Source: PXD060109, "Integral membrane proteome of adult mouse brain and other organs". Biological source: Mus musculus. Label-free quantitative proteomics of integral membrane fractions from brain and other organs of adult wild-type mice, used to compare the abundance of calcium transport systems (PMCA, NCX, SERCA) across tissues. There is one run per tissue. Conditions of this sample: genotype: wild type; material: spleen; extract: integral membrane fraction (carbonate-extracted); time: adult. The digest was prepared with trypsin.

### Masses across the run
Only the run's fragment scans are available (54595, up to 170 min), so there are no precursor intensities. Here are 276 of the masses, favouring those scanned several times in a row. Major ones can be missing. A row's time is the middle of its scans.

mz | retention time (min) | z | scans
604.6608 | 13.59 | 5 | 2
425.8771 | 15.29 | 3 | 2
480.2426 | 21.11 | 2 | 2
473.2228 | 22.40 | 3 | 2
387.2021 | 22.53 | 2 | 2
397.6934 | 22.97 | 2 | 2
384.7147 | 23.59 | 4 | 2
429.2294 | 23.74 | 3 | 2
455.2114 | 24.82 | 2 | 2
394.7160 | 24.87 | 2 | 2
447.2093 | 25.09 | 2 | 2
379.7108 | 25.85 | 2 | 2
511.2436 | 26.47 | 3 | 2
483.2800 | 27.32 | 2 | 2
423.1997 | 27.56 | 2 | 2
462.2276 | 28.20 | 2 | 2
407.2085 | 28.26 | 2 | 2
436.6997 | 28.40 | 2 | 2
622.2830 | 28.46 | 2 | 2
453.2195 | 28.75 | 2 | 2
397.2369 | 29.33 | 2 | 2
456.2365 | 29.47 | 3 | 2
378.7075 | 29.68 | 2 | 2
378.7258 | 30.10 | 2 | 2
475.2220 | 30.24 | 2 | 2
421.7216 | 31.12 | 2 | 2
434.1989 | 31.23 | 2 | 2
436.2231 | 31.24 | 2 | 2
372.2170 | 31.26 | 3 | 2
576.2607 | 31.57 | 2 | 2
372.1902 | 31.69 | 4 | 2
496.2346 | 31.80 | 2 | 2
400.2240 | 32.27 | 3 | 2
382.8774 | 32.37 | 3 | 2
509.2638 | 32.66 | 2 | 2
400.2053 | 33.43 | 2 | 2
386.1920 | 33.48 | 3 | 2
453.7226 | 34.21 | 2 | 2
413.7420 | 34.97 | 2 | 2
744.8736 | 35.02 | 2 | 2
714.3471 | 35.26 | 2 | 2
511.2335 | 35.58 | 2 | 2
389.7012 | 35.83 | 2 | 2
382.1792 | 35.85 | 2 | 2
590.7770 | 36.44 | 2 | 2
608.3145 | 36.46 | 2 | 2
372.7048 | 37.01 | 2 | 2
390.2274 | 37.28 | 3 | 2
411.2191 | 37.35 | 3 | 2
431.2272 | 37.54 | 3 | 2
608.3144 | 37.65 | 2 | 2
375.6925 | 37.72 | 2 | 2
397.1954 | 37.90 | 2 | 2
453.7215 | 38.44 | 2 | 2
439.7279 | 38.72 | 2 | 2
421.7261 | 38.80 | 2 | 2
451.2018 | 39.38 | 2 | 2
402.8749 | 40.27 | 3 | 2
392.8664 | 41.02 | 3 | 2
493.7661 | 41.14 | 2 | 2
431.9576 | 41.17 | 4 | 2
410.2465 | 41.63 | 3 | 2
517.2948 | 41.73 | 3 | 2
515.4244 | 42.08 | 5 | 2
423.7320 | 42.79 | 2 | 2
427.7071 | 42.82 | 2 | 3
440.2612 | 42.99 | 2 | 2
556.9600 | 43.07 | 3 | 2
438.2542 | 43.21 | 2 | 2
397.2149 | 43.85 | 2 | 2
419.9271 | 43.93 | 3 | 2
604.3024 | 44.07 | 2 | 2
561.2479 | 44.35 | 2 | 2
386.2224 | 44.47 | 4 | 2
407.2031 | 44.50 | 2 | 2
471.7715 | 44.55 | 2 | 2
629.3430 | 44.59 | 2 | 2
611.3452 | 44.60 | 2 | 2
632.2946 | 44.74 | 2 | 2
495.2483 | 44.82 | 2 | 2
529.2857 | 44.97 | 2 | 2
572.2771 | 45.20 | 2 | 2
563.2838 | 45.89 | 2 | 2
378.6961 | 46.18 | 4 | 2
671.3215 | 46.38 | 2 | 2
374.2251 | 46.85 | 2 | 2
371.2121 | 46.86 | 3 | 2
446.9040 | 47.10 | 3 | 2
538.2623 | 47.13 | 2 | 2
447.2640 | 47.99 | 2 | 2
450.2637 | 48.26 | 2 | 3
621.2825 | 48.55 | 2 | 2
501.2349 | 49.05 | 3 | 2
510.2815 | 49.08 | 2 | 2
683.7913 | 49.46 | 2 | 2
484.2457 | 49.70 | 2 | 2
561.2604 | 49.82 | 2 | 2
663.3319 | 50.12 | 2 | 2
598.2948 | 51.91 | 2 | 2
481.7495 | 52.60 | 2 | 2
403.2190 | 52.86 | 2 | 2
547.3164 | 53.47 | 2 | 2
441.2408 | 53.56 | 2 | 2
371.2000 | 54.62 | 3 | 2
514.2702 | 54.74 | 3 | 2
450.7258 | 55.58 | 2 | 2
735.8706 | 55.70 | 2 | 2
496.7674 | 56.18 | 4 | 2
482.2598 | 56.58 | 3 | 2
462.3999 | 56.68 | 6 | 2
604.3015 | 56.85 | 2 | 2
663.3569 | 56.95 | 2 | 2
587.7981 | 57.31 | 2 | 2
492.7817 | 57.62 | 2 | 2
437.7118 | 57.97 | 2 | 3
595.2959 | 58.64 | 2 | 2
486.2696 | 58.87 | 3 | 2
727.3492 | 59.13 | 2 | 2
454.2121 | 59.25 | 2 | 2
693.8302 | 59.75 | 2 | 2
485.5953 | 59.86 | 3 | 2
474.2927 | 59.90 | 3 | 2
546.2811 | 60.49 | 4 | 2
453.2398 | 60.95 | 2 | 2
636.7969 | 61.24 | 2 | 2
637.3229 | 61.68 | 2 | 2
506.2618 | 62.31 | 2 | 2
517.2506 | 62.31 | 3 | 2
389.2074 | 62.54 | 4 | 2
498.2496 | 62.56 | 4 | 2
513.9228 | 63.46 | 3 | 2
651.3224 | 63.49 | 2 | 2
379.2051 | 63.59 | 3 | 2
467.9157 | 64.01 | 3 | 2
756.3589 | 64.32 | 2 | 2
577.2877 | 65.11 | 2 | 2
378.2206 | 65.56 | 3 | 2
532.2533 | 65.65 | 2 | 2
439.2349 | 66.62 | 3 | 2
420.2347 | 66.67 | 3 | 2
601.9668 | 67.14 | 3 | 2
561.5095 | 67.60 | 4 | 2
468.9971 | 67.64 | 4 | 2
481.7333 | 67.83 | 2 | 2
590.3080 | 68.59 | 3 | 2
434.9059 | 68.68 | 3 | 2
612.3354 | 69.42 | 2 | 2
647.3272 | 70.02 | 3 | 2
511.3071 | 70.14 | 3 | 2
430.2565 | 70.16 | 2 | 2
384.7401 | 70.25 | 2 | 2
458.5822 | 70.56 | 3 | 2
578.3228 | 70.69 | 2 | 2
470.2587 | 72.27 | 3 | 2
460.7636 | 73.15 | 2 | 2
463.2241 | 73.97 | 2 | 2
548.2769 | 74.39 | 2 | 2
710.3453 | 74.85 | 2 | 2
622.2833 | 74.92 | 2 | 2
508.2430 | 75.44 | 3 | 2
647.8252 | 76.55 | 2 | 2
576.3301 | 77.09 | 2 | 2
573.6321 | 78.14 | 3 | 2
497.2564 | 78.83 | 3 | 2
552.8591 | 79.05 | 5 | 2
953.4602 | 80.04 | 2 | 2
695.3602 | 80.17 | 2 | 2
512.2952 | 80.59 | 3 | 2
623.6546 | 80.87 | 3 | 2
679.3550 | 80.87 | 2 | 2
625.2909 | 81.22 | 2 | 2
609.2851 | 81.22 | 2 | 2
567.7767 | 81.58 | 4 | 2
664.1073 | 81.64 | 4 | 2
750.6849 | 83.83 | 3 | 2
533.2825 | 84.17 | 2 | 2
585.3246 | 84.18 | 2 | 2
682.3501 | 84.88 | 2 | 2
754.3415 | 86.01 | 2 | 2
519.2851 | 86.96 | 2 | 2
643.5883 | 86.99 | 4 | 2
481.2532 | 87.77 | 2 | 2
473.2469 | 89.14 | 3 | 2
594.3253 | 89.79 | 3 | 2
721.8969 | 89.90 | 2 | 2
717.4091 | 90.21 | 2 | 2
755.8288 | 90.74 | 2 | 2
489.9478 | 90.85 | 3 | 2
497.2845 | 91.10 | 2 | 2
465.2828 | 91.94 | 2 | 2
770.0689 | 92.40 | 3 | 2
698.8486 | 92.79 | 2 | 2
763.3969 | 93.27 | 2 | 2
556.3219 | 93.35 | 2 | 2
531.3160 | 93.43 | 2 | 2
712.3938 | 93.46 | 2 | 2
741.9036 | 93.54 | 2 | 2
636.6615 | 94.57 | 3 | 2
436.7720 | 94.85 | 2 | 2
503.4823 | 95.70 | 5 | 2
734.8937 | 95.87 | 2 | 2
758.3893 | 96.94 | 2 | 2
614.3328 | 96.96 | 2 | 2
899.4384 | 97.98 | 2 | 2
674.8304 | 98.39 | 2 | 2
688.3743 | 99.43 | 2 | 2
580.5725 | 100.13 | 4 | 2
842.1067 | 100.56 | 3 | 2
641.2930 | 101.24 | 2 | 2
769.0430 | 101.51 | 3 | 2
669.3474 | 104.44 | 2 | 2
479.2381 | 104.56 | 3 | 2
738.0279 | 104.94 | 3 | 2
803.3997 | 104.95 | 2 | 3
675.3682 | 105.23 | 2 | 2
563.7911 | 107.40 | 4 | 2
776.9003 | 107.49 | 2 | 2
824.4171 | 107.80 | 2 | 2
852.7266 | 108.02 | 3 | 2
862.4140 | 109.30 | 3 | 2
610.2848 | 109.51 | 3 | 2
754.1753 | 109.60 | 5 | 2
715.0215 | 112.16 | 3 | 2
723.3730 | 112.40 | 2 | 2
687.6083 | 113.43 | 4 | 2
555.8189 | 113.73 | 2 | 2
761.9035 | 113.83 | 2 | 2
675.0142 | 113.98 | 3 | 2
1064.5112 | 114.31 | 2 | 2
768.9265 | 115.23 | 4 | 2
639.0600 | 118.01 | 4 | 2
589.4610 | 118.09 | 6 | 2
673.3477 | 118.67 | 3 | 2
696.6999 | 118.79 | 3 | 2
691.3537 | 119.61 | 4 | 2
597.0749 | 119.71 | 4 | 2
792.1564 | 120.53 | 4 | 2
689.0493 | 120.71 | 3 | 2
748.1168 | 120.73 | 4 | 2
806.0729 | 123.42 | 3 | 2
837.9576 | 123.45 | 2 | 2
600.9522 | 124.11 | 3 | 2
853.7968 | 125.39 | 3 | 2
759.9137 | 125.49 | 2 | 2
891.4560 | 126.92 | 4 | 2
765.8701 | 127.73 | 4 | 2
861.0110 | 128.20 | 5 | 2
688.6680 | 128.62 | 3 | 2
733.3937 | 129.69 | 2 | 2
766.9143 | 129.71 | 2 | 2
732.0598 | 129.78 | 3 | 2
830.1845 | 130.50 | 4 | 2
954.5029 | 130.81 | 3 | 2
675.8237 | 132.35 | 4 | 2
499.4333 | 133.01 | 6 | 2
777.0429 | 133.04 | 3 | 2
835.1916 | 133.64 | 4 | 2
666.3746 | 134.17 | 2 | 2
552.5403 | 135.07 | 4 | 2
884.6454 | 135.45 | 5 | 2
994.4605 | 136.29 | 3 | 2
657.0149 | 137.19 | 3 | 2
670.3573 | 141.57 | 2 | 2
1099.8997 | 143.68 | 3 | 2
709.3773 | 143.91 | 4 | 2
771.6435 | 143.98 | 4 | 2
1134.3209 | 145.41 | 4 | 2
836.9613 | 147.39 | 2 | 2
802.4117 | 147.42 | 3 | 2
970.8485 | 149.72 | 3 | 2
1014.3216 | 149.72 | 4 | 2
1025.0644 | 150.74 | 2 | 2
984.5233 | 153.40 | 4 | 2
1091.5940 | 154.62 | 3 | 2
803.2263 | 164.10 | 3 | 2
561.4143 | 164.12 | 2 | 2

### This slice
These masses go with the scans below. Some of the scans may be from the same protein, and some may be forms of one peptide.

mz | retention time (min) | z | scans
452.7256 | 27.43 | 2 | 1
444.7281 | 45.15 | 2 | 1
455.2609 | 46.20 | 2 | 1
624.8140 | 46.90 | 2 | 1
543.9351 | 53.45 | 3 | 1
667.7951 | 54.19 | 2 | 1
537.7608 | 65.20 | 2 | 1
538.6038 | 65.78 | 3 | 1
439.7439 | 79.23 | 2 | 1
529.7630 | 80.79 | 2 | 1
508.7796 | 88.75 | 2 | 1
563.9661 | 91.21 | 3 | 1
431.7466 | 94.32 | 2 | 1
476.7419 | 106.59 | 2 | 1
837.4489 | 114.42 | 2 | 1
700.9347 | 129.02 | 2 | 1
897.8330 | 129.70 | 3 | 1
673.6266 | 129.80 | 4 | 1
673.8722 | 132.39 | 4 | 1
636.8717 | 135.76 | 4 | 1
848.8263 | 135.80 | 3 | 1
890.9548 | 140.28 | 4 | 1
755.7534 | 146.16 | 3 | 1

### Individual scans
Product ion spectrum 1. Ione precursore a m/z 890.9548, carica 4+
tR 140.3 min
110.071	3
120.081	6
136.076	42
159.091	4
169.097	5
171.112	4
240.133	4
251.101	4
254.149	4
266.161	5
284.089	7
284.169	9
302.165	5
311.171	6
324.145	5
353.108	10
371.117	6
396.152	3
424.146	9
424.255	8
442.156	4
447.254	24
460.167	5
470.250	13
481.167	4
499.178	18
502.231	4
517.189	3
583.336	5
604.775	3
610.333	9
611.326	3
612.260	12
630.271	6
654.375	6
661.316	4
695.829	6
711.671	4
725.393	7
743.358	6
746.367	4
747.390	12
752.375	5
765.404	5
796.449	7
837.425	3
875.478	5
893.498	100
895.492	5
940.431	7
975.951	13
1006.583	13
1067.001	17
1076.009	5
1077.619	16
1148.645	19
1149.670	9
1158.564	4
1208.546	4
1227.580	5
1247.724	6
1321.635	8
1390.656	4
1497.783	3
Peak labels: 284.169 is y2 +HK | 470.250 is y3 +W | 583.336 is y4 +L | 654.375 is y5 +A | 796.449 is y7 +AA | 893.498 is y8 +P | 447.254 is y8^2 | 1006.583 is y9 +L | 1077.619 is y10 +A | 1148.645 is y11 +A | 1247.724 is y12 +V | 610.333 is y17^3 | 460.167 is b5 | 517.189 is b6 +G | 630.271 is b7 +L | 743.358 is b8 +L | 940.431 is b17^2 | 975.951 is b18^2 +A | 1076.009 is b20^2 +IS | 266.161 is y2-H2O | 284.089 is b3-H2O | 371.117 is b4-H2O | 442.156 is b5-H2O | 499.178 is b6-H2O | 612.260 is b7-H2O | 1067.001 is b20-H2O^2 | 169.097 is int(PA) | 171.112 is int(GL) | 240.133 is int(PAA) | 251.101 is int(SY) | 311.171 is int(PAAA) | 324.145 is int(WH) | 424.255 is int(PAAAL) | 502.231 is int(PDAFA) | 110.071 is Imm-H | 120.081 is Imm-F | 136.076 is Imm-Y | 159.091 is Imm-W
Candidate: EGDSAGLLYWNSRPDAFAISYVAALPAAALWHK
Chance of being right: 99%
Alternatives: none found

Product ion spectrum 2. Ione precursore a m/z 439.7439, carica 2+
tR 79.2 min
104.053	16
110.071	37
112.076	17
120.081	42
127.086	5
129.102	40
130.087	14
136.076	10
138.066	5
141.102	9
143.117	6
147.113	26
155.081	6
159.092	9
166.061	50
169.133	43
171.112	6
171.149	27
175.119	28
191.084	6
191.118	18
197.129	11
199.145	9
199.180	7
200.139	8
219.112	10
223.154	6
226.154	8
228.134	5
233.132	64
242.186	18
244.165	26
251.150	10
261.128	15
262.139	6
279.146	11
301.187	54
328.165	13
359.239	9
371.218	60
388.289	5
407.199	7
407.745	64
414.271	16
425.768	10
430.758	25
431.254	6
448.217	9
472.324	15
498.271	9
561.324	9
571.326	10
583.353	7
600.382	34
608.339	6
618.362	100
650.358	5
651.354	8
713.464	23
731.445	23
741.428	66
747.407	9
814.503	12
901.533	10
Peak labels: 147.113 is y1 +K | 244.165 is y2 +P | 301.187 is y3 +G | 414.271 is y4 +L | 618.362 is y6 +GF | 731.445 is y7 +L | 261.128 is b2 +M(ox)L | 129.102 is y1-H2O | 130.087 is y1-NH3 | 226.154 is y2-H2O | 197.129 is b2-CH4SO | 571.326 is b6-CH4SO | 233.132 is a2 | 407.745 is parent-CH4SO^2 | 104.053 is Imm-M | 120.081 is Imm-F
Candidate: M(ox)LGFLGPK
Chance of being right: 99%
Alternatives: none found

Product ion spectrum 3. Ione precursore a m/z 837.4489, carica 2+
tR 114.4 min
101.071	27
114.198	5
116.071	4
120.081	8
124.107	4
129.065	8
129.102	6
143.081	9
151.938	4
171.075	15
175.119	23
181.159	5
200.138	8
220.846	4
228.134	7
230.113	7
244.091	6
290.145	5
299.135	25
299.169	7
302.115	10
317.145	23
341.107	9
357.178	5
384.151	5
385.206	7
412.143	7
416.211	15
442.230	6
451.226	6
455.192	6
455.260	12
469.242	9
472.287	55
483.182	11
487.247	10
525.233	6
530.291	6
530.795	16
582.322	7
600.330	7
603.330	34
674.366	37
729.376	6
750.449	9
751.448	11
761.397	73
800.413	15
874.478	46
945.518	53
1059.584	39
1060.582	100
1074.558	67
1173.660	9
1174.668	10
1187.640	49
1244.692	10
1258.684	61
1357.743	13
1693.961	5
Peak labels: 175.119 is y1 +R | 472.287 is y4 +PTV | 603.330 is y5 +M | 674.366 is y6 +A | 761.397 is y7 +S | 874.478 is y8 +L | 945.518 is y9 +A | 1074.558 is y10 +E | 1187.640 is y11 +L | 1258.684 is y12 +A | 1357.743 is y13 +V | 317.145 is b3 +STQ | 416.211 is b4 +V | 487.247 is b5 +A | 600.330 is b6 +L | 729.376 is b7 +E | 800.413 is b8 +A | 455.260 is y4-NH3 | 171.075 is b2-H2O | 299.135 is b3-H2O | 469.242 is b5-H2O | 582.322 is b6-H2O | 200.138 is int(QV-CO) | 228.134 is int(QV) | 230.113 is int(TQ) | 299.169 is int(QVA) | 385.206 is int(ALEA) | 101.071 is Imm-Q
Candidate: STQVALEALSAMPTVR
Chance of being right: 99%
Alternatives: none found

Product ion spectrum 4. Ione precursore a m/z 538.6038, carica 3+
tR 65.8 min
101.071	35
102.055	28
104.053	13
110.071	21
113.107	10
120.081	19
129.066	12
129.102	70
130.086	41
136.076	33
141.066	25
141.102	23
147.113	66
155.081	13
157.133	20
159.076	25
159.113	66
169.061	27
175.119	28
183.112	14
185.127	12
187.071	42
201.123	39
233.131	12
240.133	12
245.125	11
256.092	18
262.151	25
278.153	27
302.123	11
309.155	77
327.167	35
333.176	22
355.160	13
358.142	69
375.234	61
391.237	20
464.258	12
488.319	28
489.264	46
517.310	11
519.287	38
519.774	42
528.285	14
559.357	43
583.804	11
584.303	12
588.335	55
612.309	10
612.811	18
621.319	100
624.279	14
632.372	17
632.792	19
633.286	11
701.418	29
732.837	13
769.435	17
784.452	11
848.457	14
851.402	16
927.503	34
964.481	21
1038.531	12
Peak labels: 147.113 is y1 +K | 278.153 is y2 +M | 391.237 is y3 +L | 632.372 is y5 +LQ | 769.435 is y6 +H | 927.503 is y8 +GT | 464.258 is y8^2 | 528.285 is y9^2 +Q | 621.319 is y11^2 +GE | 187.071 is b2 +EG | 129.102 is y1-H2O | 130.086 is y1-NH3 | 1038.531 is y9-NH3 | 519.774 is y9-NH3^2 | 583.804 is y10-H2O^2 | 612.309 is y11-H2O^2 | 612.811 is y11-NH3^2 | 169.061 is b2-H2O | 256.092 is b3-H2O | 355.160 is b4-H2O | 102.055 is a1 | 159.076 is a2 | 101.071 is Imm-Q | 104.053 is Imm-M | 110.071 is Imm-H | 584.303 is y10-H2O^2 13C
Candidate: EGSVGEQGTHLQLMK
Chance of being right: 99%
Alternatives: none found
Probably co-isolated: EVM(ox)IVGVGEK, charge 2, m/z 538.79; its peaks: 333.176 is y3 | 489.264 is y5 | 588.335 is y6 | 701.418 is y7 | 848.457 is y8

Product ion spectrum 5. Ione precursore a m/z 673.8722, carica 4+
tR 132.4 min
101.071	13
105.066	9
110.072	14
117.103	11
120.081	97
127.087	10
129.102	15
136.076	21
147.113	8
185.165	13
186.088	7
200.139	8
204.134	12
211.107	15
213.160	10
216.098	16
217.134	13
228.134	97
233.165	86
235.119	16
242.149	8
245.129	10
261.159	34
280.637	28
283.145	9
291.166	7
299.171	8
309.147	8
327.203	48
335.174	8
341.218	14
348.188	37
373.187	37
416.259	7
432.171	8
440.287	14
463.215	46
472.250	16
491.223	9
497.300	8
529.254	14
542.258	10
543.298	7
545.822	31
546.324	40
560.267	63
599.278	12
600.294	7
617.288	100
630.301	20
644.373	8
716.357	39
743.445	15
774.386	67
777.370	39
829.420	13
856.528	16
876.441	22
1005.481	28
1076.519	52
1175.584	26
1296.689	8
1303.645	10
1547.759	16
Peak labels: 147.113 is y1 +K | 204.134 is y2 +G | 291.166 is y3 +S | 348.188 is y4 +G | 463.215 is y5 +N(deam) | 560.267 is y6 +P | 280.637 is y6^2 | 617.288 is y7 +G | 309.147 is y7^2 | 716.357 is y8 +V | 228.134 is b2 +VQ | 327.203 is b3 +V | 440.287 is b4 +L | 129.102 is y1-H2O | 542.258 is y6-H2O | 599.278 is y7-H2O | 211.107 is b2-NH3 | 200.139 is a2 | 185.165 is int(VL-CO) | 186.088 is int(QG) | 213.160 is int(VL) | 235.119 is int(HP) | 242.149 is int(LQ) | 299.171 is int(LQG) | 341.218 is int(QVL) | 101.071 is Imm-Q | 110.072 is Imm-H | 120.081 is Imm-F
Candidate: VQVLQGLTFTLHPGTVTALVGPN(deam)GSGK
Chance of being right: 90%
Alternatives: none found

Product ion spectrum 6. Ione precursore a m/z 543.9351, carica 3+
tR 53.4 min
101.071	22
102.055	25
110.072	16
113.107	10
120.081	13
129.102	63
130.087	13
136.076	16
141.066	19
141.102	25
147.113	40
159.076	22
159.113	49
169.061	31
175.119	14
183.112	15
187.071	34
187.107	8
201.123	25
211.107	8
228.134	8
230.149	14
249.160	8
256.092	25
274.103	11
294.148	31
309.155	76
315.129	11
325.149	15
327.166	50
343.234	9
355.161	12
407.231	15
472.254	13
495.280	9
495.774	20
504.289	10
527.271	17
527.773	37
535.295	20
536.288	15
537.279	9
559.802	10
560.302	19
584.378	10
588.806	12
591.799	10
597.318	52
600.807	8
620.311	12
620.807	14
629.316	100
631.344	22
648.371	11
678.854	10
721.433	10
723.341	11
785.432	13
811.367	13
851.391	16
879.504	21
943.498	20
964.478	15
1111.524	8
Against scan 4, this peptide measures about 15.99 Da heavier. The peaks in common include scan 4's b2 and y1. Moved by the same mass: that scan's y2 to 294.148, y3 to 407.231, y5 to 648.371, y6 to 785.432, y8 to 943.498.
Peak labels: 147.113 is y1 +K | 294.148 is y2 +M(ox) | 407.231 is y3 +L | 535.295 is y4 +Q | 648.371 is y5 +L | 785.432 is y6 +H | 943.498 is y8 +GT | 472.254 is y8^2 | 536.288 is y9^2 +Q | 600.807 is y10^2 +E | 629.316 is y11^2 +G | 678.854 is y12^2 +V | 187.071 is b2 +EG | 274.103 is b3 +S | 129.102 is y1-H2O | 130.087 is y1-NH3 | 230.149 is y2-CH4SO | 343.234 is y3-CH4SO | 584.378 is y5-CH4SO | 631.344 is y5-NH3 | 721.433 is y6-CH4SO | 879.504 is y8-CH4SO | 504.289 is y9-CH4SO^2 | 527.271 is y9-H2O^2 | 527.773 is y9-NH3^2 | 591.799 is y10-H2O^2 | 597.318 is y11-CH4SO^2 | 620.311 is y11-H2O^2 | 620.807 is y11-NH3^2 | 169.061 is b2-H2O | 256.092 is b3-H2O | 355.161 is b4-H2O | 102.055 is a1 | 159.076 is a2 | 159.113 is int(SV-CO) | 187.107 is int(SV) | 315.129 is int(GEQ) | 101.071 is Imm-Q | 110.072 is Imm-H
Candidate: EGSVGEQGTHLQLM(ox)K
Chance of being right: 99%
Alternatives: none found

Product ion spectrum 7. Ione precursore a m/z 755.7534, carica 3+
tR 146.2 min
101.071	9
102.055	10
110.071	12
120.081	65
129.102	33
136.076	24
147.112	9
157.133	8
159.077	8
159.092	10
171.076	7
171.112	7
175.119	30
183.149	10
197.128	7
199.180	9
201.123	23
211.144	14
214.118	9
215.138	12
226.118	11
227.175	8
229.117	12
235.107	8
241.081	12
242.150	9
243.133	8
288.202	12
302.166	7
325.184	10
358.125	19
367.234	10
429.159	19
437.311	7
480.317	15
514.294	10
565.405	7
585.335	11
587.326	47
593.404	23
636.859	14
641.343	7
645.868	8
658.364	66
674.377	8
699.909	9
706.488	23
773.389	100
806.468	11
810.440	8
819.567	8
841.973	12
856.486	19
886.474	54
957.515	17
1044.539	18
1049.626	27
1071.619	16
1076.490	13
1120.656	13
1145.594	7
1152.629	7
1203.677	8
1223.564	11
Peak labels: 175.119 is y1 +R | 288.202 is y2 +L | 587.326 is y5 +GNQ | 658.364 is y6 +A | 773.389 is y7 +D | 886.474 is y8 +L | 957.515 is y9 +A | 1044.539 is y10 +S | 1145.594 is y11 +T | 367.234 is b3 +(fo)-KPL | 480.317 is b4 +L | 593.404 is b5 +L | 706.488 is b6 +I | 819.567 is b7 +L | 1049.626 is b9 +DD | 1120.656 is b10 +A | 641.343 is y6-NH3 | 645.868 is b12-H2O^2 | 129.102 is a1 | 565.405 is a5 | 159.077 is int(SA) | 183.149 is int(PL-CO) | 199.180 is int(LL-CO) | 201.123 is int(LD-CO) | 211.144 is int(PL) | 227.175 is int(LL) | 229.117 is int(LD) | 242.150 is int(QL) | 437.311 is int(PLLL) | 101.071 is Imm-Q
Candidate: (fo)-KPLLLILDDATSALDAGNQLR
Chance of being right: 25%
Alternatives: K(fo)PLLLILDDATSALDAGNQLR [10%]

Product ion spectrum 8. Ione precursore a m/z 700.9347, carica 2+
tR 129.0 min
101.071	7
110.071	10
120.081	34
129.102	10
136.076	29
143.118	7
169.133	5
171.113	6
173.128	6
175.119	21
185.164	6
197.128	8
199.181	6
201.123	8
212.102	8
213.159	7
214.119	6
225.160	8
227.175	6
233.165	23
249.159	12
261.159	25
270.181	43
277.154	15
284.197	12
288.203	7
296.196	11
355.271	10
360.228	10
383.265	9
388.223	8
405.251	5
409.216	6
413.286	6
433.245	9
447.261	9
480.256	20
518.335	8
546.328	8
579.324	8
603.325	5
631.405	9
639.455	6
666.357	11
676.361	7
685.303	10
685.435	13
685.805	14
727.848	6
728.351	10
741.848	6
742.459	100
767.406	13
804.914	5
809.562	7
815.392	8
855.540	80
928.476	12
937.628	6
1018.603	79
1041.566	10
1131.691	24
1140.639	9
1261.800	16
Peak labels: 175.119 is y1 +R | 288.203 is y2 +I | 685.435 is y6 | 742.459 is y7 +G | 855.540 is y8 +L | 1018.603 is y9 +Y | 1131.691 is y10 +L | 270.181 is b3 +VGI | 383.265 is b4 +L | 546.328 is b5 +Y | 129.102 is a2 | 355.271 is a4 | 518.335 is a5 | 143.118 is int(GI-CO) | 171.113 is int(GI) | 185.164 is int(LV-CO) | 199.181 is int(IL-CO) | 213.159 is int(LV) | 227.175 is int(IL) | 249.159 is int(LY-CO) | 277.154 is int(LY) | 284.197 is int(GIL) | 447.261 is int(GILY) | 101.071 is Imm-Q | 136.076 is Imm-Y
Candidate: VGILYLGGQLVIR
Chance of being right: 99%
Alternatives: none found
Probably co-isolated: LFVLLEYNYVK, charge 2, m/z 700.89; its peaks: 261.159 is b2 | 360.228 is b3 | 815.392 is y6 | 928.476 is y7 | 1041.566 is y8

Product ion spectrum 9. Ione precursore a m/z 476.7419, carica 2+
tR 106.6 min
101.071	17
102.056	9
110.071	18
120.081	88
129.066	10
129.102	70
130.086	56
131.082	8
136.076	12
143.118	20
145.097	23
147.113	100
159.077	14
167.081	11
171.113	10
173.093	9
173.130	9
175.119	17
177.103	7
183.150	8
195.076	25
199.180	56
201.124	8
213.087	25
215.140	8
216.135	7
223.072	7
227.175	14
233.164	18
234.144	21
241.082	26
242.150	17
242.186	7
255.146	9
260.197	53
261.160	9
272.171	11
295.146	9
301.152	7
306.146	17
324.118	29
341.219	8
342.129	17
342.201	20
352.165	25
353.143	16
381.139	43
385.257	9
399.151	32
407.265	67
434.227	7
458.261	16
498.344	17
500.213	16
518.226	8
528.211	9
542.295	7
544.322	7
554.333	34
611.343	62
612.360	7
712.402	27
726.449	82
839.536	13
Peak labels: 147.113 is y1 +K | 260.197 is y2 +L | 407.265 is y3 +F | 554.333 is y4 +F | 712.402 is y6 +TG | 241.082 is b2 +(pyro)-QE | 342.129 is b3 +T | 399.151 is b4 +G | 129.102 is y1-H2O | 130.086 is y1-NH3 | 242.186 is y2-H2O | 223.072 is b2-H2O | 324.118 is b3-H2O | 381.139 is b4-H2O | 528.211 is b5-H2O | 213.087 is a2 | 131.082 is int(TG-CO) | 159.077 is int(TG) | 233.164 is int(FL-CO) | 261.160 is int(FL) | 295.146 is int(FF) | 306.146 is int(TGF) | 352.165 is int(GFF) | 101.071 is Imm-Q | 102.056 is Imm-E | 120.081 is Imm-F
Candidate: (pyro)-QETGFFLK
Chance of being right: 99%
Alternatives: none found
Probably co-isolated: IIDLIIPR, charge 2, m/z 476.81; its peaks: 175.119 is y1 | 227.175 is b2 | 272.171 is y2 | 342.201 is b3 | 385.257 is y3 | 726.449 is y6 | 839.536 is y7

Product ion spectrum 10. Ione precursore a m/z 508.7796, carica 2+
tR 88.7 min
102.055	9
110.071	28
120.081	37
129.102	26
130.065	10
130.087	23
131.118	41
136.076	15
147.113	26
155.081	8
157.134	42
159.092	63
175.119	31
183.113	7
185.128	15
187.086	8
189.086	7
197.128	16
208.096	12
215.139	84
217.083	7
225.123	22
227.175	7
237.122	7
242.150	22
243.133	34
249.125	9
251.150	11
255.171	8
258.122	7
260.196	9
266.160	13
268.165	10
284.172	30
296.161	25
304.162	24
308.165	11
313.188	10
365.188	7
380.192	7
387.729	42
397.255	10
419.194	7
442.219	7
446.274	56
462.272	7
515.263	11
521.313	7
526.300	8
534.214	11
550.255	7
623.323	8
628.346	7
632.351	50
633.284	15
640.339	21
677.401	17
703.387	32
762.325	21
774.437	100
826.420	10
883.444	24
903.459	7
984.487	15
Peak labels: 175.119 is y1 +R | 446.274 is y4 +GTL | 632.351 is y5 +W | 703.387 is y6 +A | 774.437 is y7 +A | 243.133 is b2 +EL | 308.165 is y5-NH3^2 | 225.123 is b2-H2O | 296.161 is b3-H2O | 102.055 is a1 | 215.139 is a2 | 157.134 is int(LA-CO) | 185.128 is int(LA) | 258.122 is int(AW) | 159.092 is Imm-W
Candidate: ELAAWGTLR
Chance of being right: 90%
Alternatives: none found
Probably co-isolated: LQALDTGWNELHK, charge 3, m/z 508.93; its peaks: 147.113 is y1 | 242.150 is b2 | 284.172 is y2 | 313.188 is b3 | 397.255 is y3 | 526.300 is y4 | 640.339 is y5 | 826.420 is y6 | 883.444 is y7 | 984.487 is y8

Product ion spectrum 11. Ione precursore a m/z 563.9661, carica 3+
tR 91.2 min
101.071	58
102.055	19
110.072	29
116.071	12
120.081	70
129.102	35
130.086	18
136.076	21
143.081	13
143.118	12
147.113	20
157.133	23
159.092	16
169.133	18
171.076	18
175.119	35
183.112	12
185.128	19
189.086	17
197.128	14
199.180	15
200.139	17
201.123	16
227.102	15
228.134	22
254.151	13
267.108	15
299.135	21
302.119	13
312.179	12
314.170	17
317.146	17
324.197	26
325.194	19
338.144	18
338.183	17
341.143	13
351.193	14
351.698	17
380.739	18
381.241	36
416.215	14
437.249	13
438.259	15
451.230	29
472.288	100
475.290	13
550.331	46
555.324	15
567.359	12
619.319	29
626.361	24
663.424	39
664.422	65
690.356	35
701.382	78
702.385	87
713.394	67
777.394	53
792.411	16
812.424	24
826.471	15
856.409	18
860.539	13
Relative to scan 3, this peptide measures about 15.99 Da heavier. Recurring here: that scan's b3, b4, y1 and y4. Moved by the same mass: that scan's y5 to 619.319, y6 to 690.356, y7 to 777.394.
Peak labels: 175.119 is y1 +R | 472.288 is y4 +PTV | 619.319 is y5 +M(ox) | 690.356 is y6 +A | 777.394 is y7 +S | 189.086 is b2 +ST | 317.146 is b3 +Q | 416.215 is b4 +V | 228.134 is y4-NH3^2 | 555.324 is y5-CH4SO | 626.361 is y6-CH4SO | 713.394 is y7-CH4SO | 171.076 is b2-H2O | 299.135 is b3-H2O | 314.170 is int(ALE) | 101.071 is Imm-Q | 102.055 is Imm-E
Candidate: STQVALEALSAM(ox)PTVR
Chance of being right: 99%
Alternatives: none found
Probably co-isolated: ISHLVLPVQPENTLK, charge 3, m/z 563.33; its peaks: 147.113 is y1 | 201.123 is b2 | 338.183 is b3 | 475.290 is y4 | 550.331 is b5 | 701.382 is y6

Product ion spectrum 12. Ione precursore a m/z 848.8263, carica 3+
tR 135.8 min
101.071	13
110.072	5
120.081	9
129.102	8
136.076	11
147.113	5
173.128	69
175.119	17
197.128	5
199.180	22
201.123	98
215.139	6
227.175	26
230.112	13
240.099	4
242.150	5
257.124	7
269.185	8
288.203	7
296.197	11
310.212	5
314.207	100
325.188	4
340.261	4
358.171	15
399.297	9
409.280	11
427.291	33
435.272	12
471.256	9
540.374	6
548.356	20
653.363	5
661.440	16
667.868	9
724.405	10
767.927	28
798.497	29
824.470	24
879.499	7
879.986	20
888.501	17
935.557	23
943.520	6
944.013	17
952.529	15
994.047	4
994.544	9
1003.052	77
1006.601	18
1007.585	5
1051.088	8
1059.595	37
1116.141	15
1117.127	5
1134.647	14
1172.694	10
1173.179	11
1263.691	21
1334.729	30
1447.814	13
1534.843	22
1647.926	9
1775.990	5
Peak labels: 175.119 is y1 +R | 288.203 is y2 +L | 435.272 is y3 +F | 548.356 is y4 +L | 661.440 is y5 +I | 798.497 is y6 +H | 935.557 is y7 +H | 1006.601 is y8 +A | 1134.647 is y9 +Q | 1263.691 is y10 +E | 1334.729 is y11 +A | 667.868 is y11^2 | 1447.814 is y12 +L | 724.405 is y12^2 | 1534.843 is y13 +S | 767.927 is y13^2 | 1647.926 is y14 +L | 824.470 is y14^2 | 1775.990 is y15 +Q | 888.501 is y15^2 | 952.529 is y16^2 +Q | 1003.052 is y17^2 +T | 1059.595 is y18^2 +I | 1116.141 is y19^2 +L | 201.123 is b2 +TV | 314.207 is b3 +L | 427.291 is b4 +L | 540.374 is b5 +I | 879.499 is y15-H2O^2 | 879.986 is y15-NH3^2 | 943.520 is y16-H2O^2 | 944.013 is y16-NH3^2 | 994.047 is y17-H2O^2 | 994.544 is y17-NH3^2 | 1051.088 is y18-NH3^2 | 296.197 is b3-H2O | 409.280 is b4-H2O | 173.128 is a2 | 399.297 is a4 | 197.128 is int(IT-H2O) | 199.180 is int(LL-CO) | 215.139 is int(IT) | 227.175 is int(LL) | 230.112 is int(TQ) | 242.150 is int(QL) | 257.124 is int(QQ) | 340.261 is int(LLI) | 358.171 is int(TQQ) | 471.256 is int(ITQQ) | 101.071 is Imm-Q | 110.072 is Imm-H | 120.081 is Imm-F
Candidate: TVLLITQQLSLAEQAHHILFLR
Chance of being right: 99%
Alternatives: none found

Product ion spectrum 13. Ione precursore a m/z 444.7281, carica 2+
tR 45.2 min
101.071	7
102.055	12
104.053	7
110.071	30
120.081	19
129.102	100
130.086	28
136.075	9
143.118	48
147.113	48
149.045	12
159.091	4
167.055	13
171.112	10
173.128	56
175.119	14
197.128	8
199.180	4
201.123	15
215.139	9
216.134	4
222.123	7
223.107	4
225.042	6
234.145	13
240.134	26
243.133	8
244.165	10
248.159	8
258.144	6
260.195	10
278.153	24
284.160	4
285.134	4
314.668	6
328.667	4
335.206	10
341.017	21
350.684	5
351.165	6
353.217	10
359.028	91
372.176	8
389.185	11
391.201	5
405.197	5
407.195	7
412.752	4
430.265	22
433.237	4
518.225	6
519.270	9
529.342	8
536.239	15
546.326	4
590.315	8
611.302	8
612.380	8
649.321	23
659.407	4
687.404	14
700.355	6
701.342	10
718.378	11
Peak labels: 147.113 is y1 +K | 278.153 is y2 +M | 407.195 is y3 +E | 536.239 is y4 +E | 649.321 is y5 +L | 240.134 is b2 +(pyro)-QK | 353.217 is b3 +L | 611.302 is b5 +EE | 129.102 is y1-H2O | 130.086 is y1-NH3 | 389.185 is y3-H2O | 518.225 is y4-H2O | 222.123 is b2-H2O | 223.107 is b2-NH3 | 335.206 is b3-H2O | 372.176 is int(LEE) | 101.071 is Imm-Q | 102.055 is Imm-E | 104.053 is Imm-M
Candidate: (pyro)-QKLEEMK
Chance of being right: 99%
Alternatives: none found

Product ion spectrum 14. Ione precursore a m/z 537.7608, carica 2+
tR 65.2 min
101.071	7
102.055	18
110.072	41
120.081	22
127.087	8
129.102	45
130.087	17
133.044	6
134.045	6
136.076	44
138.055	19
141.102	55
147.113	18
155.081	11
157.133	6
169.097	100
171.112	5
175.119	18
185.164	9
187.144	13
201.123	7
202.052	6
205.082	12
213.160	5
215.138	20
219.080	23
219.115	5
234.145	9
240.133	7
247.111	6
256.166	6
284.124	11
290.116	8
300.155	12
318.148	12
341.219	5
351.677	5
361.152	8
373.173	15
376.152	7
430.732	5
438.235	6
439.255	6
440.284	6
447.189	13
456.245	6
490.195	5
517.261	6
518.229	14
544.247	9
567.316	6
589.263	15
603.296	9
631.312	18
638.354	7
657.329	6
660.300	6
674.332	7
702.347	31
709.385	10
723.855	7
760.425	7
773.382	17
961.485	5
Peak labels: 134.045 is y1 +D | 205.082 is y2 +A | 373.173 is y4 +AP | 219.080 is b2 +AM(ox) | 318.148 is b3 +V | 447.189 is b4 +E | 518.229 is b5 +A | 631.312 is b6 +L | 702.347 is b7 +A | 773.382 is b8 +A | 284.124 is y3-H2O | 155.081 is b2-CH4SO | 567.316 is b6-CH4SO | 638.354 is b7-CH4SO | 709.385 is b8-CH4SO | 102.055 is Imm-E
Candidate: AM(ox)VEALAAPAD
Chance of being right: 99%
Alternatives: none found

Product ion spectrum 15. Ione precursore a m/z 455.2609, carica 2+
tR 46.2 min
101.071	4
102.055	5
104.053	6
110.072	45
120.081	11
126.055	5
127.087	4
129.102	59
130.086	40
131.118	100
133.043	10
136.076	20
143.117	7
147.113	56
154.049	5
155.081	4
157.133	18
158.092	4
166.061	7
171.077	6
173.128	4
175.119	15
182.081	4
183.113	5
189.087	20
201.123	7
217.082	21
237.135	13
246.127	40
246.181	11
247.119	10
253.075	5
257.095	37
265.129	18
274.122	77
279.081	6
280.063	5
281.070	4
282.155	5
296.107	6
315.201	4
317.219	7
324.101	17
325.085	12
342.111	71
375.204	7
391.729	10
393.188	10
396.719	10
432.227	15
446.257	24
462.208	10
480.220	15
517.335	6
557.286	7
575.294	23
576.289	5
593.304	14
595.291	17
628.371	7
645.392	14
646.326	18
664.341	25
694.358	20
Peak labels: 147.113 is y1 +K | 246.181 is y2 +V | 317.219 is y3 +A | 517.335 is y5 +SL | 645.392 is y6 +Q | 391.729 is y7^2 +H | 265.129 is b2 +(fo)-VH | 393.188 is b3 +Q | 480.220 is b4 +S | 593.304 is b5 +L | 664.341 is b6 +A | 129.102 is y1-H2O | 130.086 is y1-NH3 | 628.371 is y6-NH3 | 247.119 is b2-H2O | 462.208 is b4-H2O | 575.294 is b5-H2O | 646.326 is b6-H2O | 237.135 is a2 | 446.257 is parent-H2O^2 | 101.071 is Imm-Q | 110.072 is Imm-H
Candidate: (fo)-VHQSLAVK
Chance of being right: 90%
Alternatives: none found

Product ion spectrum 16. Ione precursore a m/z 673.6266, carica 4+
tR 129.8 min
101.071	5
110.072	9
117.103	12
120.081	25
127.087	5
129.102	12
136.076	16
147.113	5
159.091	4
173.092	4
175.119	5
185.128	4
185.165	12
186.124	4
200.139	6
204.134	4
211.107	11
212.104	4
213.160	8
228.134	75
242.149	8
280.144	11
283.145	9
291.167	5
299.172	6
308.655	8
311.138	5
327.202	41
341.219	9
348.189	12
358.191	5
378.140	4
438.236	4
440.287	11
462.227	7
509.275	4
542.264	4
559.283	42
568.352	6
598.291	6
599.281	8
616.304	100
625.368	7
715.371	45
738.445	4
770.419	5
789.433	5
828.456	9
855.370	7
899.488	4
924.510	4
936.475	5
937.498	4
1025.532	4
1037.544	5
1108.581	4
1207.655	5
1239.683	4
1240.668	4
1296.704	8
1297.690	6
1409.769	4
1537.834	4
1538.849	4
Relative to scan 5, this peptide measures about 0.98 Da lighter. Recurring here: scan 5's b2, b3, b4, y1, y2, y3 and y4. Moved by the same mass, divided by the ion's charge: scan 5's y5 to 462.227, y6 to 559.283, y6^2 to 280.144, y7 to 616.304, y7^2 to 308.655.
Peak labels: 147.113 is y1 +K | 204.134 is y2 +G | 291.167 is y3 +S | 348.189 is y4 +G | 462.227 is y5 +N | 559.283 is y6 +P | 280.144 is y6^2 | 616.304 is y7 +G | 308.655 is y7^2 | 715.371 is y8 +V | 358.191 is y8^2 | 828.456 is y9 +L | 899.488 is y10 +A | 1296.704 is y26^2 | 228.134 is b2 +VQ | 327.202 is b3 +V | 440.287 is b4 +L | 568.352 is b5 +Q | 625.368 is b6 +G | 738.445 is b7 +L | 129.102 is y1-H2O | 186.124 is y2-H2O | 542.264 is y6-NH3 | 598.291 is y7-H2O | 599.281 is y7-NH3 | 1239.683 is y14-H2O | 1240.668 is y14-NH3 | 211.107 is b2-NH3 | 200.139 is a2 | 173.092 is int(TA) | 185.128 is int(AL) | 185.165 is int(VL-CO) | 212.104 is int(PN) | 213.160 is int(VL) | 242.149 is int(LQ) | 299.172 is int(LQG) | 341.219 is int(QVL) | 101.071 is Imm-Q | 110.072 is Imm-H | 120.081 is Imm-F
Candidate: VQVLQGLTFTLHPGTVTALVGPNGSGK
Chance of being right: 99%
Alternatives: none found

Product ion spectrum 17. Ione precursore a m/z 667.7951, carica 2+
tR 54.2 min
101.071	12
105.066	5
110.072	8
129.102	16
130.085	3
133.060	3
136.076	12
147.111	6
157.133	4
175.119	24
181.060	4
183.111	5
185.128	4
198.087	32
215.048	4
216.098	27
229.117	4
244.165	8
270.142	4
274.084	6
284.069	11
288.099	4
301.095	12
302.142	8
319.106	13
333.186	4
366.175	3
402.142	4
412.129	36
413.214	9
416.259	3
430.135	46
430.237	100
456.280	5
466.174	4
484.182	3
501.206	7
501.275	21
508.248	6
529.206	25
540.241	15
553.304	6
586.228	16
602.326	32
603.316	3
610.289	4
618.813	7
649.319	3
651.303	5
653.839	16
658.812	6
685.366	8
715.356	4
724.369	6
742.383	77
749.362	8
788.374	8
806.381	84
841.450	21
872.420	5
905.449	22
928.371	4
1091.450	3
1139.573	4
Peak labels: 175.119 is y1 +R | 333.186 is y3 +GT | 430.237 is y4 +P | 501.275 is y5 +A | 602.326 is y6 +T | 749.362 is y7 +M(ox) | 806.381 is y8 +G | 905.449 is y9 +V | 319.106 is b3 +C(cam)AS | 430.135 is b4 +Q(-nh3) | 529.206 is b5 +V | 586.228 is b6 +G | 413.214 is y4-NH3 | 685.366 is y7-CH4SO | 366.175 is y7-H2O^2 | 742.383 is y8-CH4SO | 788.374 is y8-H2O | 841.450 is y9-CH4SO | 301.095 is b3-H2O | 412.129 is b4-H2O | 402.142 is a4 | 270.142 is int(TAP)
Candidate: C(cam)ASQ(-nh3)VGM(ox)TAPGTR
Chance of being right: 75%
Alternatives: none found

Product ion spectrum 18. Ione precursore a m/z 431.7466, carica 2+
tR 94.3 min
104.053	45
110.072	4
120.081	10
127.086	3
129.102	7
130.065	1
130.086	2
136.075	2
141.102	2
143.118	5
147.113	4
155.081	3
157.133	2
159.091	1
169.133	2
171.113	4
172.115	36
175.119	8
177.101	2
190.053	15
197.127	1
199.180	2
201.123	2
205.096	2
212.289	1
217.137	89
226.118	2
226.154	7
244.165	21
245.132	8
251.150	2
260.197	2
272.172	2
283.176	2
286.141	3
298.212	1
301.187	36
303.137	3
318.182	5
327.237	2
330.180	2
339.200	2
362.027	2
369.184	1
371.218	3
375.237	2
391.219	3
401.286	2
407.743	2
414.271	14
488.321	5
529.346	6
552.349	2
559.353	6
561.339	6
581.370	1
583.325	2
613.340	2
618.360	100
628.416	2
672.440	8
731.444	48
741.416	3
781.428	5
Against scan 2, this peptide measures about 15.99 Da lighter. The peaks in common include scan 2's y1, y2, y3, y4, y6 and y7. Shifted by that mass: scan 2's b2 to 245.132.
Peak labels: 147.113 is y1 +K | 244.165 is y2 +P | 301.187 is y3 +G | 414.271 is y4 +L | 561.339 is y5 +F | 618.360 is y6 +G | 731.444 is y7 +L | 245.132 is b2 +ML | 129.102 is y1-H2O | 130.086 is y1-NH3 | 226.154 is y2-H2O | 283.176 is y3-H2O | 217.137 is a2 | 127.086 is int(GP-CO) | 143.118 is int(LG-CO) | 155.081 is int(GP) | 171.113 is int(LG) | 177.101 is int(GF-CO) | 205.096 is int(GF) | 318.182 is int(LGF) | 104.053 is Imm-M | 120.081 is Imm-F
Candidate: MLGFLGPK
Chance of being right: 99%
Alternatives: none found

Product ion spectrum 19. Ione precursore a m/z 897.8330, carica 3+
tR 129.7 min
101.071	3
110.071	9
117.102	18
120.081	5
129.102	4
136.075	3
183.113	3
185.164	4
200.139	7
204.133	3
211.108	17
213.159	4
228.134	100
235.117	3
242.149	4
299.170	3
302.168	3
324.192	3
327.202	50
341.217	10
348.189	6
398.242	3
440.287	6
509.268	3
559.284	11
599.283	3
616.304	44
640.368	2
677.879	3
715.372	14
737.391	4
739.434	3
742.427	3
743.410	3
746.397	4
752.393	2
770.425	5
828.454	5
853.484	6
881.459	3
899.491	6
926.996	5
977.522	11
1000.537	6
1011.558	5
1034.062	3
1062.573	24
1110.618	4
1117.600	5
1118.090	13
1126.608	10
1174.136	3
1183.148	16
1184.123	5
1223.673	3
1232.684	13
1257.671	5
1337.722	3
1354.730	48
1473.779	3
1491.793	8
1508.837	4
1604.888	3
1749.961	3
The same neutral mass as scan 16, at another charge and at about the same time. The peaks in common include scan 16's b4, y2, y4, y6, y7, y8, y9 and y10.
Peak labels: 204.133 is y2 +GK | 348.189 is y4 +GS | 559.284 is y6 +PN | 616.304 is y7 +G | 715.372 is y8 +V | 828.454 is y9 +L | 899.491 is y10 +A | 1000.537 is y11 +T | 1257.671 is y14 +GTV | 1354.730 is y15 +P | 1491.793 is y16 +H | 746.397 is y16^2 | 1604.888 is y17 +L | 926.996 is y19^2 +FT | 977.522 is y20^2 +T | 1034.062 is y21^2 +L | 1062.573 is y22^2 +G | 1126.608 is y23^2 +Q | 1183.148 is y24^2 +L | 1232.684 is y25^2 +V | 228.134 is b2 +VQ | 327.202 is b3 +V | 440.287 is b4 +L | 129.102 is y1-H2O | 599.283 is y7-NH3 | 1337.722 is y15-NH3 | 1473.779 is y16-H2O | 737.391 is y16-H2O^2 | 1117.600 is y23-H2O^2 | 1118.090 is y23-NH3^2 | 1174.136 is y24-H2O^2 | 1223.673 is y25-H2O^2 | 211.108 is b2-NH3 | 200.139 is a2 | 185.164 is int(VL-CO) | 213.159 is int(VL) | 235.117 is int(HP) | 242.149 is int(LQ) | 299.170 is int(LQG) | 302.168 is int(TVT) | 341.217 is int(QVL) | 398.242 is int(VLQG) | 101.071 is Imm-Q | 110.071 is Imm-H | 120.081 is Imm-F
Candidate: VQVLQGLTFTLHPGTVTALVGPNGSGK
Chance of being right: 99%
Alternatives: none found

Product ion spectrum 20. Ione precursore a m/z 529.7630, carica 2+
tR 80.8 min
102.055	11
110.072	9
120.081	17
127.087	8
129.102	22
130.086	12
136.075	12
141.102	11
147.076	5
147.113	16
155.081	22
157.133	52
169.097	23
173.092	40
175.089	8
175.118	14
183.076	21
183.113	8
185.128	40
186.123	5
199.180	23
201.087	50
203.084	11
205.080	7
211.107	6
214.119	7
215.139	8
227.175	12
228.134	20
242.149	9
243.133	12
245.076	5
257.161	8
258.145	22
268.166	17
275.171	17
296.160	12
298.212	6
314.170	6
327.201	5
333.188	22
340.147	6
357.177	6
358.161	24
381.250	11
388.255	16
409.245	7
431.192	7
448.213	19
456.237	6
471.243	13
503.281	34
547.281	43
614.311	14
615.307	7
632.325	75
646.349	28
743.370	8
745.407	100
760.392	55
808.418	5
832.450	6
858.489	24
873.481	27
Relative to scan 14, the neutral mass is about 16.00 Da lighter. Recurring here: that scan's y2. Shifted by that mass: scan 14's b2 to 203.084, b4 to 431.192, b6 to 615.307.
Peak labels: 205.080 is y2 +AD | 203.084 is b2 +AM | 431.192 is b4 +VE | 615.307 is b6 +AL | 175.089 is a2 | 102.055 is Imm-E
Candidate: AMVEALAAPAD
Chance of being right: 90%
Alternatives: none found
Probably co-isolated: EAILEDLQK, charge 2, m/z 529.79; its peaks: 147.113 is y1 | 201.087 is b2 | 275.171 is y2 | 314.170 is b3 | 388.255 is y3 | 503.281 is y4 | 632.325 is y5 | 745.407 is y6 | 858.489 is y7

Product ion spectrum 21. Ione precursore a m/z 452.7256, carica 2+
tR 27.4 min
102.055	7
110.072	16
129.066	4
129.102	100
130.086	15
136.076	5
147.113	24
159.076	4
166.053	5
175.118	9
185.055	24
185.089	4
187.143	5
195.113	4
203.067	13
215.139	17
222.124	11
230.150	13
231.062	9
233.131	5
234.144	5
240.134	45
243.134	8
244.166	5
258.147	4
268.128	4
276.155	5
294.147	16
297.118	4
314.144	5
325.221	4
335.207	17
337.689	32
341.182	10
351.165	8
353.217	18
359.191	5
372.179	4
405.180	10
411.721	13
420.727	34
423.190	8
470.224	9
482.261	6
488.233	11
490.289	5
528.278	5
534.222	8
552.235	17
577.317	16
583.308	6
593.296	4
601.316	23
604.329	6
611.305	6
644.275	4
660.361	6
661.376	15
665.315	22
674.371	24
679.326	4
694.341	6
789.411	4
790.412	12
Compared with scan 13, this peptide measures about 16.00 Da heavier. Shared peaks include that scan's b2, b3, b5 and y1. Moved by the same mass: that scan's y2 to 294.147, y3 to 423.190, y4 to 552.235, y5 to 665.315.
Peak labels: 147.113 is y1 +K | 294.147 is y2 +M(ox) | 423.190 is y3 +E | 552.235 is y4 +E | 665.315 is y5 +L | 240.134 is b2 +(pyro)-QK | 353.217 is b3 +L | 482.261 is b4 +E | 611.305 is b5 +E | 129.102 is y1-H2O | 130.086 is y1-NH3 | 230.150 is y2-CH4SO | 359.191 is y3-CH4SO | 405.180 is y3-H2O | 488.233 is y4-CH4SO | 534.222 is y4-H2O | 601.316 is y5-CH4SO | 222.124 is b2-H2O | 335.207 is b3-H2O | 593.296 is b5-H2O | 694.341 is b6-CH4SO | 325.221 is a3 | 583.308 is a5 | 420.727 is parent-CH4SO^2 | 372.179 is int(LEE) | 102.055 is Imm-E
Candidate: (pyro)-QKLEEM(ox)K
Chance of being right: 99%
Alternatives: none found

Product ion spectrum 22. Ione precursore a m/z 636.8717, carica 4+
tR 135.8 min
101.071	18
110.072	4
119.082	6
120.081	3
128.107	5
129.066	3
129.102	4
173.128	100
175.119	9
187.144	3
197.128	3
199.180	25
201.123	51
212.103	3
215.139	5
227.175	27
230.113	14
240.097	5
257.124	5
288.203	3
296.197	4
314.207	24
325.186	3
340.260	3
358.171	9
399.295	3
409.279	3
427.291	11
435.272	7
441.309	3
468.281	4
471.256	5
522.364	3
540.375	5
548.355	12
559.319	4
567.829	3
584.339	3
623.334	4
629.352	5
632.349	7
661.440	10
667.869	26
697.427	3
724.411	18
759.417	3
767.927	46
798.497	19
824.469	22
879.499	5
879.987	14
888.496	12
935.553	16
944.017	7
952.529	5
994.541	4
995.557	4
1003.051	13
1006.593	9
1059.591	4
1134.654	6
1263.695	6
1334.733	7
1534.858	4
Same neutral mass as scan 12, in a different charge state and at about the same time. Recurring here: scan 12's y12^2, y13, y13^2, y14^2, y15^2, y16^2, y17^2 and y18^2.
Peak labels: 175.119 is y1 +R | 288.203 is y2 +L | 435.272 is y3 +F | 548.355 is y4 +L | 661.440 is y5 +I | 798.497 is y6 +H | 935.553 is y7 +H | 468.281 is y7^2 | 1006.593 is y8 +A | 1134.654 is y9 +Q | 567.829 is y9^2 | 1263.695 is y10 +E | 632.349 is y10^2 | 1334.733 is y11 +A | 667.869 is y11^2 | 724.411 is y12^2 +L | 1534.858 is y13 +S | 767.927 is y13^2 | 824.469 is y14^2 +L | 888.496 is y15^2 +Q | 952.529 is y16^2 +Q | 1003.051 is y17^2 +T | 1059.591 is y18^2 +I | 201.123 is b2 +TV | 314.207 is b3 +L | 427.291 is b4 +L | 540.375 is b5 +I | 559.319 is y9-NH3^2 | 759.417 is y13-NH3^2 | 879.499 is y15-H2O^2 | 879.987 is y15-NH3^2 | 944.017 is y16-NH3^2 | 994.541 is y17-NH3^2 | 296.197 is b3-H2O | 409.279 is b4-H2O | 522.364 is b5-H2O | 173.128 is a2 | 399.295 is a4 | 187.144 is int(IT-CO) | 197.128 is int(IT-H2O) | 199.180 is int(LL-CO) | 212.103 is int(TQ-H2O) | 215.139 is int(IT) | 227.175 is int(LL) | 230.113 is int(TQ) | 257.124 is int(QQ) | 340.260 is int(LLI) | 358.171 is int(TQQ) | 441.309 is int(LLIT) | 471.256 is int(ITQQ) | 101.071 is Imm-Q | 110.072 is Imm-H | 120.081 is Imm-F
Candidate: TVLLITQQLSLAEQAHHILFLR
Chance of being right: 99%
Alternatives: none found

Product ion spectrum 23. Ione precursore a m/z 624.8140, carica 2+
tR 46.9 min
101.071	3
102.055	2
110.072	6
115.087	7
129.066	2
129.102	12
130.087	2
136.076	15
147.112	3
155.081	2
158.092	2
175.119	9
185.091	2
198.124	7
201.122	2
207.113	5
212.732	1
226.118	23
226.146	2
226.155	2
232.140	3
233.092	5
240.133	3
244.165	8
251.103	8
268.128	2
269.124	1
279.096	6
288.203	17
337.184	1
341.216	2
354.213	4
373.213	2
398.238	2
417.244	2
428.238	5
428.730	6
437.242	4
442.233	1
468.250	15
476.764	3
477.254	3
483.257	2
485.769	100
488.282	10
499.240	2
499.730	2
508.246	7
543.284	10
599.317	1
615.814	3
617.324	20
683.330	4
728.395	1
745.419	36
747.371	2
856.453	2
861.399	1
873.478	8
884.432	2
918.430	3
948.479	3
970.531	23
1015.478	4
Peak labels: 175.119 is y1 +R | 288.203 is y2 +L | 417.244 is y3 +E | 488.282 is y4 +A | 617.324 is y5 +E | 745.419 is y6 +K | 373.213 is y6^2 | 873.478 is y7 +Q | 437.242 is y7^2 | 970.531 is y8 +P | 485.769 is y8^2 | 543.284 is y9^2 +D | 279.096 is b2 +YD | 158.092 is y1-NH3 | 599.317 is y5-H2O | 728.395 is y6-NH3 | 856.453 is y7-NH3 | 428.238 is y7-H2O^2 | 428.730 is y7-NH3^2 | 476.764 is y8-H2O^2 | 477.254 is y8-NH3^2 | 251.103 is a2 | 615.814 is parent-H2O^2 | 198.124 is int(PQ-CO) | 226.118 is int(PQ) | 354.213 is int(PQK) | 483.257 is int(PQKE) | 683.330 is int(PQKEAE) | 101.071 is Imm-Q | 102.055 is Imm-E | 136.076 is Imm-Y
Candidate: YDPQKEAELR
Chance of being right: 99%
Alternatives: none found

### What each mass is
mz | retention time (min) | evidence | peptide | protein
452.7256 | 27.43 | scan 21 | (pyro)-QKLEEM(ox)K | Tap1
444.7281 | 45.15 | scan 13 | (pyro)-QKLEEMK | Tap1
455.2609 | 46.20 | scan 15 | (fo)-VHQSLAVK | Tap1
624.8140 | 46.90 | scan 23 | YDPQKEAELR | Cnn2
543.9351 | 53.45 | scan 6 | EGSVGEQGTHLQLM(ox)K | Tap1
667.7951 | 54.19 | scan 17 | C(cam)ASQ(-nh3)VGM(ox)TAPGTR (uncertain) | Cnn2, if the peptide is right
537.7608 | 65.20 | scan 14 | AM(ox)VEALAAPAD | Tap1
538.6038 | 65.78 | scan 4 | EGSVGEQGTHLQLMK | Tap1
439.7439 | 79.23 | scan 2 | M(ox)LGFLGPK | Tap1
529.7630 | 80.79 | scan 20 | AMVEALAAPAD | Tap1
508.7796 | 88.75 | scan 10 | ELAAWGTLR | Tap1
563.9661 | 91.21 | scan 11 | STQVALEALSAM(ox)PTVR | Tap1
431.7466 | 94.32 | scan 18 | MLGFLGPK | Tap1
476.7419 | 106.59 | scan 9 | (pyro)-QETGFFLK | Tap1
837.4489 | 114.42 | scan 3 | STQVALEALSAMPTVR | Tap1
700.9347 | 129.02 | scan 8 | VGILYLGGQLVIR | Tap1
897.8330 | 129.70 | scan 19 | VQVLQGLTFTLHPGTVTALVGPNGSGK | Tap1
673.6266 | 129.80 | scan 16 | VQVLQGLTFTLHPGTVTALVGPNGSGK | Tap1
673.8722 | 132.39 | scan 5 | VQVLQGLTFTLHPGTVTALVGPN(deam)GSGK | Tap1
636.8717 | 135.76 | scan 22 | TVLLITQQLSLAEQAHHILFLR | Tap1
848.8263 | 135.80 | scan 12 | TVLLITQQLSLAEQAHHILFLR | Tap1
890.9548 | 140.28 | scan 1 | EGDSAGLLYWNSRPDAFAISYVAALPAAALWHK | Tap1
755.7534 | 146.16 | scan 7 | (fo)-KPLLLILDDATSALDAGNQLR (only a guess) | Tap1, if the peptide is right

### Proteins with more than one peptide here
- Scans 1, 2, 3, 4, 5, 6, 8, 9, 10, 11, 12, 13, 14, 15, 16, 18, 19, 20, 21 and 22: 12 peptides of Antigen peptide transporter 1 (Tap1, P21958). These scans cover residues 91-132, 152-159, 247-254, 324-331, 339-354, 368-374, 400-412, 494-520, 671-707 and 714-724 of its 724 residues. Scan 7 may belong here too.